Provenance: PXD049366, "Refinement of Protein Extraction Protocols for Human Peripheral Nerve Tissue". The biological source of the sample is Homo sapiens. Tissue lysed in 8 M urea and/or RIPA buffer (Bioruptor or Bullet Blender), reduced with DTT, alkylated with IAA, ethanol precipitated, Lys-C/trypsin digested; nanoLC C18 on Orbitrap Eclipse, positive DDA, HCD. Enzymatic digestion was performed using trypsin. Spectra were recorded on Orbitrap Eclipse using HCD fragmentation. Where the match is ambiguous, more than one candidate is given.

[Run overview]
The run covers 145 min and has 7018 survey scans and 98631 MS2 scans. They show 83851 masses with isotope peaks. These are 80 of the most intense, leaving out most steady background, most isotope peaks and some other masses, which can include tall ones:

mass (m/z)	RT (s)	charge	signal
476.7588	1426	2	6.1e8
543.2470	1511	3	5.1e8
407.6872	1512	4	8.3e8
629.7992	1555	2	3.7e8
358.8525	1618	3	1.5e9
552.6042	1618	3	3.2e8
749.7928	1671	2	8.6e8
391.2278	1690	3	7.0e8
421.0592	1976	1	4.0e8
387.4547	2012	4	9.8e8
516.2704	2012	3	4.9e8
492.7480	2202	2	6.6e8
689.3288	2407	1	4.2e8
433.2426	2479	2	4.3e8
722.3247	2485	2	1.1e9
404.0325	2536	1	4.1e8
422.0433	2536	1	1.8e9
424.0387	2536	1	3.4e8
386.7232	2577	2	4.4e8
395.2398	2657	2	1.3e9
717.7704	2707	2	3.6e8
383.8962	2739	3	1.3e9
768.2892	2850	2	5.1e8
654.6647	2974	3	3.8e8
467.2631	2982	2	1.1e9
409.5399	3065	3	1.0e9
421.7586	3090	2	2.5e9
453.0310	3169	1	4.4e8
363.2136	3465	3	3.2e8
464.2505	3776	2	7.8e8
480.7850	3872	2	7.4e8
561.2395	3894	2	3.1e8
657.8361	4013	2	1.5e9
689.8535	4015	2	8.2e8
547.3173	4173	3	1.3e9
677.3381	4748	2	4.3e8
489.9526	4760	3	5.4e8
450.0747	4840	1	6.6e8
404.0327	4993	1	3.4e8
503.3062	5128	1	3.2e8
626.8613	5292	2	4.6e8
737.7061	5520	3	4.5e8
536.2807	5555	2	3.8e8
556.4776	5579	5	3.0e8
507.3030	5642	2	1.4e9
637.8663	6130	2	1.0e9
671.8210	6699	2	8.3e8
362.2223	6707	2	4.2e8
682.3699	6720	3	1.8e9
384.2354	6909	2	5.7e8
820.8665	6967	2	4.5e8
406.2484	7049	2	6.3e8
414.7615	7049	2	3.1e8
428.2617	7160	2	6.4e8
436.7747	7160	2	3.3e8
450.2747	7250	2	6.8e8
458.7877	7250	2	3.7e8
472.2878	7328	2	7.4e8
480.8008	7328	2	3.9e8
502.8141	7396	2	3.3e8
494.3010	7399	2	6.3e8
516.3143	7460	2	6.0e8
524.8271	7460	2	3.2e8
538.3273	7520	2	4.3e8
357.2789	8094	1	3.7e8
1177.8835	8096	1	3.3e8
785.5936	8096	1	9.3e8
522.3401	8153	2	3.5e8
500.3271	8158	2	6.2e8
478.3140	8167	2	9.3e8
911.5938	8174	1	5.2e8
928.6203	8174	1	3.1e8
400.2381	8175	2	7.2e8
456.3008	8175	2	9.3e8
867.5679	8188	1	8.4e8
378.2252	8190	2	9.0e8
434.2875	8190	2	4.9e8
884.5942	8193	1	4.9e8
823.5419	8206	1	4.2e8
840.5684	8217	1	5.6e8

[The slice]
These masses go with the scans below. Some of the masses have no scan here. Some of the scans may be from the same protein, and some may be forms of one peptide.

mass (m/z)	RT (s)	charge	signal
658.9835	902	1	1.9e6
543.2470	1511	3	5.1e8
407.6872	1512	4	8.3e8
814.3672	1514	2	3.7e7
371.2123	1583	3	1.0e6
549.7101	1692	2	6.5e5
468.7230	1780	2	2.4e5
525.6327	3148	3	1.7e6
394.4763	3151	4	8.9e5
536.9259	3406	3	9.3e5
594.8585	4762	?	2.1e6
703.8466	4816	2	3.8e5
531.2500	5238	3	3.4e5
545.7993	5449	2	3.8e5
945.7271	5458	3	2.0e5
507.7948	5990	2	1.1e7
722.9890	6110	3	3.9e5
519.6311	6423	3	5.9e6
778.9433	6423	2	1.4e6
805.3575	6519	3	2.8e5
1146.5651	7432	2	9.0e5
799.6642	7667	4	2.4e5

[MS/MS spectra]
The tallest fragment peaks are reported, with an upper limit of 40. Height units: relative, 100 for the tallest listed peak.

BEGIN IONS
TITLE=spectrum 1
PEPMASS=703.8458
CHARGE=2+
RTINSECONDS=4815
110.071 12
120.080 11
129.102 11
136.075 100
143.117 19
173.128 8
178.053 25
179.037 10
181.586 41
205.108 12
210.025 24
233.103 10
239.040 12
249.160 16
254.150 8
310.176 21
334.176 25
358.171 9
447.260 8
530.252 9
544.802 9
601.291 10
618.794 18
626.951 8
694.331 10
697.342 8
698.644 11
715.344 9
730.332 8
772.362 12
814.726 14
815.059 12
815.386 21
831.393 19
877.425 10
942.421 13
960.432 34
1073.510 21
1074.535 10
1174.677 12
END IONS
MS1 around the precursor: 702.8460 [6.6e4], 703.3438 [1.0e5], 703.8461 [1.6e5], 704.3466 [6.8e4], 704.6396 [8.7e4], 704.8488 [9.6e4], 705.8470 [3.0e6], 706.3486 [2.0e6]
Proposed sequence: GLYLETEAGYYK
Assignment confidence: 0.99
Source protein: von Willebrand factor (VWF, P04275)
Identified fragments:
ion	m/z
y1-H2O	129.102
imm. Y	136.075
a2	143.117
y2	310.176
b3	334.176
b4	447.260
y4	530.252
y5	601.291
y10++	618.794
y6	730.332
y7	831.393
b8	877.425
y8-H2O	942.421
y8	960.432
y9	1073.510

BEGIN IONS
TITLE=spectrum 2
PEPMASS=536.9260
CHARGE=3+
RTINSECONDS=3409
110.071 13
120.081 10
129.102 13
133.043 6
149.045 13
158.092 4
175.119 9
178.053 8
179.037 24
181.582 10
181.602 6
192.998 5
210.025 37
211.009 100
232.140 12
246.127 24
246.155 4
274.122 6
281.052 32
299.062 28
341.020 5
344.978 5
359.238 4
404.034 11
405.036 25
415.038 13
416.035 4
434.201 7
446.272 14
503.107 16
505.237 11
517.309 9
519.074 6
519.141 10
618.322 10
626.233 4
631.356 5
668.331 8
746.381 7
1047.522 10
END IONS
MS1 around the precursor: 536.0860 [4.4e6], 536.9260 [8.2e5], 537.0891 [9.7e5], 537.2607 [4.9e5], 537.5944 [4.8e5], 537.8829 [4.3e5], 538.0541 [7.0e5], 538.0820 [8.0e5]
Proposed sequence: C(+57.02)IC(+57.02)KPGFQLASDGR
Assignment confidence: 0.99
Source protein: Fibrillin-1 (FBN1, P35555)
Identified fragments:
ion	m/z
imm. F	120.081
a1	133.043
y1-NH3	158.092
y1	175.119
y2	232.140
a2	246.127
b2	274.122
y4	434.201
y5	505.237
y6	618.322
y12++	668.331
y7	746.381
y10	1047.522

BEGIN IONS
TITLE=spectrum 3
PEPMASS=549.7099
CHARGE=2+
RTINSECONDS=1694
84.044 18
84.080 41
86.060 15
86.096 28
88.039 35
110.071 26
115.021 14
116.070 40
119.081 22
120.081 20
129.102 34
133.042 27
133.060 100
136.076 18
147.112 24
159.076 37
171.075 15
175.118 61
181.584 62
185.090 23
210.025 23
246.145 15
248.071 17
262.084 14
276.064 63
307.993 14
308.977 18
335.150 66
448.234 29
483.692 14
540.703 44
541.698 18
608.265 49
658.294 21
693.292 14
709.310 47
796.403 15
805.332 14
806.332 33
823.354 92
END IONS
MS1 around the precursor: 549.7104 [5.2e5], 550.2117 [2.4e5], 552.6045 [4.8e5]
Proposed sequence: DC(+57.02)NTC(+57.02)IC(+57.02)R
Assignment confidence: 0.99
Source protein: von Willebrand factor (VWF, P04275)
Identified fragments:
ion	m/z
imm. L/I	86.096
a1	88.039
imm. C(cam)	133.042
y1	175.118
a2	248.071
internal-TC(+57.02)	262.084
b2	276.064
y2	335.150
y3	448.234
precursor-H2O++	540.703
y4	608.265
y5	709.310
y6-NH3	806.332
y6	823.354

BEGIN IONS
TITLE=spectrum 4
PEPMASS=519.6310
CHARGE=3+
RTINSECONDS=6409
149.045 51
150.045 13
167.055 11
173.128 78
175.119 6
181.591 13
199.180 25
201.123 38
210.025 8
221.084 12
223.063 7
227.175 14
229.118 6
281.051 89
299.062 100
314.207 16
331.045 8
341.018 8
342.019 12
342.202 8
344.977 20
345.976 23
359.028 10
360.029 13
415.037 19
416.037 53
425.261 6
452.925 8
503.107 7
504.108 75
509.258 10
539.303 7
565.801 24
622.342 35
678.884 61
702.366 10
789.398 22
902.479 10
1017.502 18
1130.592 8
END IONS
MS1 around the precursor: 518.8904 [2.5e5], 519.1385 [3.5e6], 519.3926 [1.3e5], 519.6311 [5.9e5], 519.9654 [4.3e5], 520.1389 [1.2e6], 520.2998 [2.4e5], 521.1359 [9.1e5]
Proposed sequence: SLILLDLSYNHLR
Assignment confidence: 0.99
Source protein: Fibromodulin (FMOD, Q06828)
Identified fragments:
ion	m/z
a2	173.128
y1	175.119
b2	201.123
b3	314.207
internal-LLD	342.202
y3	425.261
y11+++	452.925
y8++	509.258
y4	539.303
y9++	565.801
y10++	622.342
y11++	678.884
y5	702.366
y6	789.398
y7	902.479
y8	1017.502
y9	1130.592

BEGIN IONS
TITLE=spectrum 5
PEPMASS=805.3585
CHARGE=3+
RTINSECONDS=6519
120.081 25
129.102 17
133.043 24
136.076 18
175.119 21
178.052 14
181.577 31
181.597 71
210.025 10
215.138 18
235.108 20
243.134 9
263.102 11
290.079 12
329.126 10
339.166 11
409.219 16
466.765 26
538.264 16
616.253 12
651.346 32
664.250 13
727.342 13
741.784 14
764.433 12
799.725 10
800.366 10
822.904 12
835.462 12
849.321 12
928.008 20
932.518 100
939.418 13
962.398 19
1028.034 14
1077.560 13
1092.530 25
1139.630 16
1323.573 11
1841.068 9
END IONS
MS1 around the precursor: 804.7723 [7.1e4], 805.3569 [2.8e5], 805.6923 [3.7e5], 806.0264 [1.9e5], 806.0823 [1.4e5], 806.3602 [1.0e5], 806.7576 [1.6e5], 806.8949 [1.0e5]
Proposed sequence: TLC(+57.02)EC(+57.02)AGGLEC(+57.02)AC(+57.02)PALLEYAR
Assignment confidence: 0.99
Source protein: von Willebrand factor (VWF, P04275)
Identified fragments:
ion	m/z
imm. C(cam)	133.043
imm. Y	136.076
y1	175.119
b2	215.138
internal-YA	235.108
internal-LE	243.134
internal-C(+57.02)E	290.079
internal-AC(+57.02)P	329.126
y3	409.219
y8++	466.765
y4	538.264
y5	651.346
b5	664.250
y6	764.433
y7	835.462
b8	849.321
y8	932.518
b9	962.398
y9	1092.530

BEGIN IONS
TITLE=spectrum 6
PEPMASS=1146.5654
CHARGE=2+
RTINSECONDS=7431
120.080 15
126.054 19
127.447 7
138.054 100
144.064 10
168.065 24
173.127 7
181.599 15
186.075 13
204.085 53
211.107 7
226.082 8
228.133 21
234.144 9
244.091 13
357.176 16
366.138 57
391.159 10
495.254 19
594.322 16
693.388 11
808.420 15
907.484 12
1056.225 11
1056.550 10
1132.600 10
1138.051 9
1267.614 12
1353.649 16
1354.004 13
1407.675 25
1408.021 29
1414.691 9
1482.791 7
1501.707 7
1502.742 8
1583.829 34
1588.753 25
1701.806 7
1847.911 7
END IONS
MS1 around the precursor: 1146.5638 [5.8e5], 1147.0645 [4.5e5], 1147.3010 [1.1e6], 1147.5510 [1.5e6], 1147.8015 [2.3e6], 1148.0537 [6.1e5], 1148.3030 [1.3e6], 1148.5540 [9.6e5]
Proposed sequence: INEFSISSFC(+57.02)TVVDVVNFSK
Assignment confidence: 0.99
Source protein: Fibromodulin (FMOD, Q06828)
Identified fragments:
ion	m/z
imm. F	120.080
b2-NH3	211.107
b2	228.133
y2	234.144
b3	357.176
internal-NEF	391.159
y4	495.254
y5	594.322
y6	693.388
y7	808.420
y8	907.484
precursor-NH3++	1138.051
y11	1267.614
y12	1414.691
y13	1501.707
y14	1588.753

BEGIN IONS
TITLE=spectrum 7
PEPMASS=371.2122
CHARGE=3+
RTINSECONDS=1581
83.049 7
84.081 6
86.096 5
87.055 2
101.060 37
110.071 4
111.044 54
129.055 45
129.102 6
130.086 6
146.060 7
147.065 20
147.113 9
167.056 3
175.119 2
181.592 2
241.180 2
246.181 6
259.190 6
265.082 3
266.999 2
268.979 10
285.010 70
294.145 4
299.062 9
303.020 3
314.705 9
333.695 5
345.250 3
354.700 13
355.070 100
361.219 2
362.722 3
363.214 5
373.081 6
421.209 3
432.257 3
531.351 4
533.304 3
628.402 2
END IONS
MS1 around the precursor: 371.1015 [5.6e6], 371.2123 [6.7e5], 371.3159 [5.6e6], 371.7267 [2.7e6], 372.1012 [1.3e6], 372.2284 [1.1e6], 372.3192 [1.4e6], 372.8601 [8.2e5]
Proposed sequence: IQHTVTASVR
Assignment confidence: 0.90
Source protein: von Willebrand factor (VWF, P04275)
Identified fragments:
ion	m/z
imm. L/I	86.096
imm. H	110.071
y1	175.119
b3-NH3++	181.592
y3	361.219
y4	432.257
y5	533.304

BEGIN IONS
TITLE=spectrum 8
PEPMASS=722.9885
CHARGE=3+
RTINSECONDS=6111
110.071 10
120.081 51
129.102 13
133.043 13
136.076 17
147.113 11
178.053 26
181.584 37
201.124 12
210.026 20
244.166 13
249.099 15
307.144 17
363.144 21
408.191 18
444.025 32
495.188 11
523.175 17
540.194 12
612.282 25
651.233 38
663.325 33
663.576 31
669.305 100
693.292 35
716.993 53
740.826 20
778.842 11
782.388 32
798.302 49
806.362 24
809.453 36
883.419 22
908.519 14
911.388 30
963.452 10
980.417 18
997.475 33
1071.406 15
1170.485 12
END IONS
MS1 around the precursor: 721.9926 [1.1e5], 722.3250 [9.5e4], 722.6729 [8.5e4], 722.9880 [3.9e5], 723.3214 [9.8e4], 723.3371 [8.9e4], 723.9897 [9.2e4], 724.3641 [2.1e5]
Proposed sequence: (-17.03)-QHNC(+57.02)QFLC(+57.02)VNTIGGFTC(+57.02)K
Assignment confidence: 0.65
Alternatives: (-17.03)-QHNC(+57.02)QFLC(+57.02)VNTLGGFTC(+57.02)K (prob. 0.30)
These differ only by I and L, which have the same mass.
Source protein: Fibrillin-1 (FBN1, P35555) (or a close relative)
Identified fragments (first sequence):
ion	m/z
imm. H	110.071
imm. F	120.081
y1-H2O	129.102
imm. C(cam)	133.043
y1	147.113
b2	249.099
y2	307.144
b3	363.144
y3	408.191
b4	523.175
y5	612.282
b5	651.233
y6	669.305
b11++	693.292
precursor-H2O+++	716.993
b12-H2O++	740.826
y7	782.388
b6	798.302
b7	911.388
y9	997.475
b8	1071.406
b9	1170.485

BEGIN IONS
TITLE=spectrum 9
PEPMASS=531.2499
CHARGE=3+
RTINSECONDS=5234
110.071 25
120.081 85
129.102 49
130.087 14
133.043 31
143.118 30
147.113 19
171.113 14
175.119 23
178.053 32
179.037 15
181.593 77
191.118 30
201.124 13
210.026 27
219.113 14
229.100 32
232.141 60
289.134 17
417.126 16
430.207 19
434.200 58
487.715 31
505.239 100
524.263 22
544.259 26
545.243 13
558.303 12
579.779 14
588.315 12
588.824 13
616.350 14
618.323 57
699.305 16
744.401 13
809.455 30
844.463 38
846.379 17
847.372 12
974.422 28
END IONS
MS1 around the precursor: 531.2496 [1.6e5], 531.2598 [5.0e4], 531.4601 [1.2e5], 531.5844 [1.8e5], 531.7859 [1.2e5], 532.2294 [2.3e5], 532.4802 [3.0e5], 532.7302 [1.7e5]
Against scan 2, the neutral mass is about 17.03 Da lighter. The peaks in common include that scan's y1, y2, y4, y5 and y6.
Proposed sequence: C(+39.99)IC(+57.02)KPGFQLASDGR
Assignment confidence: 0.75
Source protein: Fibrillin-1 (FBN1, P35555), if the peptide is right
Identified fragments:
ion	m/z
imm. F	120.081
imm. C(cam)	133.043
y1	175.119
a2	229.100
y2	232.141
internal-C(+57.02)K	289.134
b3	417.126
internal-PGFQ	430.207
y4	434.200
b8++	487.715
y5	505.239
y10++	524.263
b9++	544.259
b10++	579.779
y11++	588.315
y6	618.323
b6	699.305
b7	846.379
b8	974.422

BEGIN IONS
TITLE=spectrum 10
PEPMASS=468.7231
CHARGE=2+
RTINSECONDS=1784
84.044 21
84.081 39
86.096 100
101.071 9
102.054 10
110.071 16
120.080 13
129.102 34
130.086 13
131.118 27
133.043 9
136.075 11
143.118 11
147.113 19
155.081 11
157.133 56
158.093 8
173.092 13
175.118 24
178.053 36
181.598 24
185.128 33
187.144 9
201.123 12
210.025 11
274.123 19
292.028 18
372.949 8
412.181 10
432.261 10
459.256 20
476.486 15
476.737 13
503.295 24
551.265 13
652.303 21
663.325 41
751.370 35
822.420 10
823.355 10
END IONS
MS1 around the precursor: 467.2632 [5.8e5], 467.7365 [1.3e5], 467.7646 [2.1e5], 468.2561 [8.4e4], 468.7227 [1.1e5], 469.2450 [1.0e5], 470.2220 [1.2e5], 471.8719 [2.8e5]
Proposed sequence: LC(+57.02)C(+57.02)ATVGR
Assignment confidence: 0.99
Source protein: Fibrillin-1 (FBN1, P35555) (or a close relative)
Identified fragments:
ion	m/z
imm. L/I	86.096
imm. C(cam)	133.043
y1-NH3	158.093
y1	175.118
b2	274.123
y7++	412.181
y4	432.261
y5	503.295
y6	663.325
y7	823.355

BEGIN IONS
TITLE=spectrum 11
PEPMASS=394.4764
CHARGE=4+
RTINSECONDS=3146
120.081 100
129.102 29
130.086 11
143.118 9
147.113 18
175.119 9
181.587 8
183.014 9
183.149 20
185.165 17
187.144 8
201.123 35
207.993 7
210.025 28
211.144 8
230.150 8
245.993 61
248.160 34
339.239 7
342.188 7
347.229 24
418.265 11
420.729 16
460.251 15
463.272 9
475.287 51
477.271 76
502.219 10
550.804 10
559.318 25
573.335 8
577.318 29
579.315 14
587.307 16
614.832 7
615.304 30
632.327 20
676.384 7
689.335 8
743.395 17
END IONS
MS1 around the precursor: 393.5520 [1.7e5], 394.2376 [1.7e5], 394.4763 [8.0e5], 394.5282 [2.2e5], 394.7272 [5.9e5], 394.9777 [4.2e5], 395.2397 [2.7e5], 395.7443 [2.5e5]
Proposed sequence: RGQC(+57.02)IKPLFGAVTK
Assignment confidence: 0.99
Source protein: Fibrillin-1 (FBN1, P35555)
Identified fragments:
ion	m/z
imm. F	120.081
y1-H2O	129.102
y1-NH3	130.086
y1	147.113
internal-PL-CO	183.149
y4-NH3++	201.123
internal-PL	211.144
y2-H2O	230.150
y2	248.160
internal-IKP	339.239
b3	342.188
y3	347.229
y4	418.265
b7++	420.729
y5	475.287
b8++	477.271
b4	502.219
b9++	550.804
b10++	579.315
a5	587.307
b11++	614.832
b5	615.304
b6	743.395

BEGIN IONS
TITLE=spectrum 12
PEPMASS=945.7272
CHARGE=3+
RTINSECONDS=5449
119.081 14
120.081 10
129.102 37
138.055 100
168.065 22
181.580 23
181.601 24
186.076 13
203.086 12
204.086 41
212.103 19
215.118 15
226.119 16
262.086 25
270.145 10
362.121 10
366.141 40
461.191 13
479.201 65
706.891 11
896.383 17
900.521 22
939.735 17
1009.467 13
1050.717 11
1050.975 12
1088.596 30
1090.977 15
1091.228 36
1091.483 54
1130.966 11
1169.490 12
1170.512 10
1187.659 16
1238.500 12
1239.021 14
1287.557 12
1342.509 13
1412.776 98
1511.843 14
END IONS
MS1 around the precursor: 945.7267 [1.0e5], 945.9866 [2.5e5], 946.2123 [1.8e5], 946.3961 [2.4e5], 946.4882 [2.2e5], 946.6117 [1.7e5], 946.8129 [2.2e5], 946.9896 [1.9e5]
Proposed sequence: TC(+57.02)VDVNEC(+57.02)DLNPNIC(+57.02)LSGTC(+57.02)ENTK with a sodium ion in place of a proton (+21.982 Da) (unlocalised)
Assignment confidence: 0.40
Source protein: Fibrillin-1 (FBN1, P35555), if the peptide is right
Identified fragments:
ion	m/z
y1-H2O	129.102
b2	262.086
y8	896.383
precursor-H2O+++	939.735
y9	1009.467
y19++	1130.966
y10	1169.490
y22++	1287.557
b11	1342.509

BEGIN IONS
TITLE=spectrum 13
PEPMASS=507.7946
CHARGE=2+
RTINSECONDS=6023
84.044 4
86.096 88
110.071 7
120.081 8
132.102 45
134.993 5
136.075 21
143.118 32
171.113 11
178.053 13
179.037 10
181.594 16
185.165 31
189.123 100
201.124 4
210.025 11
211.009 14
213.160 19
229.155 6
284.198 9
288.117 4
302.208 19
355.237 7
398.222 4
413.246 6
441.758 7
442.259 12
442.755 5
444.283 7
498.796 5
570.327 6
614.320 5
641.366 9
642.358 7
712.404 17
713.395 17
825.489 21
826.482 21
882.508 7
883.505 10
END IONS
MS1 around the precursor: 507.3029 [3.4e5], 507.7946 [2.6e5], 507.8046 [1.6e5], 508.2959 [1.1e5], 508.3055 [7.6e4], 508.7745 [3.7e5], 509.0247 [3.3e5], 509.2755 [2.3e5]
Proposed sequence: LVAASQAALGL at M+1
Assignment confidence: 0.75
Alternatives: LVAASQ(+0.98)AALGL (prob. 0.10)
A deamidated peptide is hard to tell from a heavier isotope of the unmodified one.
Source protein: Albumin (ALB, P02768)
Identified fragments (first sequence):
ion	m/z
imm. Q-NH3	84.044
imm. L/I	86.096
y1	132.102
y2-H2O	171.113
a2	185.165
y2	189.123
b2	213.160
b3	284.198
y3	302.208
b4	355.237
b5	442.259
y5	444.283
precursor-NH3++	498.796
b6	570.327
b7	641.366
y7-NH3	642.358
b8	712.404
y8-NH3	713.395
b9	825.489
b10	882.508
y10-NH3	883.505

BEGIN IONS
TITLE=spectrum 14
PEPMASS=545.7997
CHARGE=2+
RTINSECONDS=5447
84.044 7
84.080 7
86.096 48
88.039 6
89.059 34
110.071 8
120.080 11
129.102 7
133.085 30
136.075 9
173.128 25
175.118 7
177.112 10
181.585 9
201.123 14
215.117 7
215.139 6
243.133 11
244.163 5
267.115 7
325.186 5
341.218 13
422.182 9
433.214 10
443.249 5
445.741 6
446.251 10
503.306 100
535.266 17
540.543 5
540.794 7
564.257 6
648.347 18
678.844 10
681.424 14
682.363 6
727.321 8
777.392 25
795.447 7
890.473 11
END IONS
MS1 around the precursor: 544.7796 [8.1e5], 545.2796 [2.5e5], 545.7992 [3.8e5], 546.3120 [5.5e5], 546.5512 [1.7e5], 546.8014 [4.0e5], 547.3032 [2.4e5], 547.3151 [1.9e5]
Proposed sequence: SLIEIIC(+57.02)SR
Assignment confidence: 0.99
Source protein: Annexin A2 (ANXA2, P07355) (or a close relative)
Identified fragments:
ion	m/z
imm. E-H2O	84.044
imm. L/I	86.096
a2	173.128
y1	175.118
b2	201.123
y3	422.182
b4	443.249
y7++	445.741
y4	535.266
y5	648.347
y6	777.392
y7	890.473

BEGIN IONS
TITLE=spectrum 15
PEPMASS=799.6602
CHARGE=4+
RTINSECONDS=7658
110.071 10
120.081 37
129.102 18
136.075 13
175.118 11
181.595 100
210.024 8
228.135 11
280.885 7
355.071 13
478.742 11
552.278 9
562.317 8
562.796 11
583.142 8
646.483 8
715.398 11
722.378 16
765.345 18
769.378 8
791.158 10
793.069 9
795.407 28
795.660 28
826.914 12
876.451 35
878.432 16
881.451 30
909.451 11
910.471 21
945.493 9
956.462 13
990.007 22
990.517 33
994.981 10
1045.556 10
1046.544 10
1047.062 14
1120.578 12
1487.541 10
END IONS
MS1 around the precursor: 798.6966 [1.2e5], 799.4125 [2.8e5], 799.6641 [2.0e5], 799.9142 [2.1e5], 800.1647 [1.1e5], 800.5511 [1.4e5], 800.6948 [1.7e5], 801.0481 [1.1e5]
Proposed sequence: EVKGDLENAFLN(+0.98)LVQC(+57.02)IQNKPLYFADR
Assignment confidence: 0.70
Alternatives: EVKGDLENAFLNLVQC(+57.02)IQNKPLYFADR at M+1 (prob. 0.10)
A deamidated peptide is hard to tell from a heavier isotope of the unmodified one.
Source protein: Annexin A2 (ANXA2, P07355), if the peptide is right
Identified fragments (first sequence):
ion	m/z
imm. F	120.081
imm. Y	136.075
y1	175.118
b9++	478.742
b10++	552.278
precursor-NH3++++	795.407
precursor-NH3++++ isotope	795.660
y13++	826.914
y14++	876.451
y7	881.451
b9	956.462
y16++	990.517
y17++	1047.062
y18++	1120.578

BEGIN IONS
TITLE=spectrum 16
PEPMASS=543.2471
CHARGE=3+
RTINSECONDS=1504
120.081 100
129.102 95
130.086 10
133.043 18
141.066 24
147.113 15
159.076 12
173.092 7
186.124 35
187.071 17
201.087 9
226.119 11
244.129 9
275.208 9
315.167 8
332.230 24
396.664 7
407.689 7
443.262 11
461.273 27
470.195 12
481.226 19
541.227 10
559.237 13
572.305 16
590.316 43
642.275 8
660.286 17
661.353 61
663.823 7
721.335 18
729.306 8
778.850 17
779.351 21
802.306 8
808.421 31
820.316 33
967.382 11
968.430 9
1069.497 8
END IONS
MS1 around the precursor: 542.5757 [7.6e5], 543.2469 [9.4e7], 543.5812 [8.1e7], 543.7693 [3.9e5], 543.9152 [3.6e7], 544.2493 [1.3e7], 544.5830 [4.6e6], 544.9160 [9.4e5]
Proposed sequence: ADDKETC(+57.02)FAEEGKK
Assignment confidence: 0.99
Source protein: Albumin (ALB, P02768)
Identified fragments:
ion	m/z
imm. F	120.081
y1-H2O	129.102
y1-NH3	130.086
imm. C(cam)	133.043
y1	147.113
a2	159.076
internal-AE-CO	173.092
internal-GK	186.124
b2	187.071
internal-AE	201.087
internal-DK	244.129
y2	275.208
internal-EGK	315.167
y3	332.230
y4-H2O	443.262
y4	461.273
y12+++	481.226
b5-H2O	541.227
b5	559.237
y5-H2O	572.305
y5	590.316
b6-H2O	642.275
b6	660.286
y6	661.353
y11++	663.823
y12++	721.335
y13++	778.850
y13++ isotope	779.351
b7-H2O	802.306
y7	808.421
b7	820.316
b8	967.382
y9	1069.497

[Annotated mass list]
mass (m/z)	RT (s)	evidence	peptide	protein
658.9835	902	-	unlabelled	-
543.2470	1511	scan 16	ADDKETC(+57.02)FAEEGKK	ALB
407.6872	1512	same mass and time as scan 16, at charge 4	ADDKETC(+57.02)FAEEGKK	ALB
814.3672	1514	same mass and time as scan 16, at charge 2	ADDKETC(+57.02)FAEEGKK	ALB
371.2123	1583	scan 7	IQHTVTASVR	VWF
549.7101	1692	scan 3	DC(+57.02)NTC(+57.02)IC(+57.02)R	VWF
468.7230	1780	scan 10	LC(+57.02)C(+57.02)ATVGR	FBN1 (or a close relative)
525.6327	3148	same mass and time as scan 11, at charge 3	RGQC(+57.02)IKPLFGAVTK	FBN1
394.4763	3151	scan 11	RGQC(+57.02)IKPLFGAVTK	FBN1
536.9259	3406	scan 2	C(+57.02)IC(+57.02)KPGFQLASDGR	FBN1
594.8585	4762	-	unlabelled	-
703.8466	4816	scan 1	GLYLETEAGYYK	VWF
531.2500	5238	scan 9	C(+39.99)IC(+57.02)KPGFQLASDGR (uncertain)	FBN1, if the peptide is right
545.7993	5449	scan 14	SLIEIIC(+57.02)SR	ANXA2 (or a close relative)
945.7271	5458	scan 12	TC(+57.02)VDVNEC(+57.02)DLNPNIC(+57.02)LSGTC(+57.02)ENTK plus a sodium ion in place of a proton (+21.982 Da), site not determined (only a guess)	FBN1, if the peptide is right
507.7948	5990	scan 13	LVAASQAALGL at M+1 (uncertain)	ALB
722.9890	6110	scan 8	(-17.03)-QHNC(+57.02)QFLC(+57.02)VNTIGGFTC(+57.02)K (I or L uncertain)	FBN1 (or a close relative)
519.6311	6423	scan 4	SLILLDLSYNHLR	FMOD
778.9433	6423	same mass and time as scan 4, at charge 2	SLILLDLSYNHLR	FMOD
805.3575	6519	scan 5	TLC(+57.02)EC(+57.02)AGGLEC(+57.02)AC(+57.02)PALLEYAR	VWF
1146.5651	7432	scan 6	INEFSISSFC(+57.02)TVVDVVNFSK	FMOD
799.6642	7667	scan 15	EVKGDLENAFLN(+0.98)LVQC(+57.02)IQNKPLYFADR (uncertain)	ANXA2, if the peptide is right

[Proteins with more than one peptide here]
- Scans 1, 3, 5 and 7: 4 peptides of von Willebrand factor (VWF, P04275). These scans cover residues 117-128, 253-273, 366-373 and 482-491 of its 2813 residues.
- Scans 2, 8, 10 and 11: 4 peptides of Fibrillin-1 (FBN1, P35555). These scans cover residues 208-215, 596-609, 667-680 and 2493-2510 of its 2871 residues. 2 of the peptides could also come from a close relative. Scans 9 and 12 may belong here too.
- Scans 4 and 6: 2 peptides of Fibromodulin (FMOD, Q06828). These scans cover residues 224-236 and 325-344 of its 376 residues.
- Scans 13 and 16: 2 peptides of Albumin (ALB, P02768). These scans cover residues 585-609 of its 609 residues.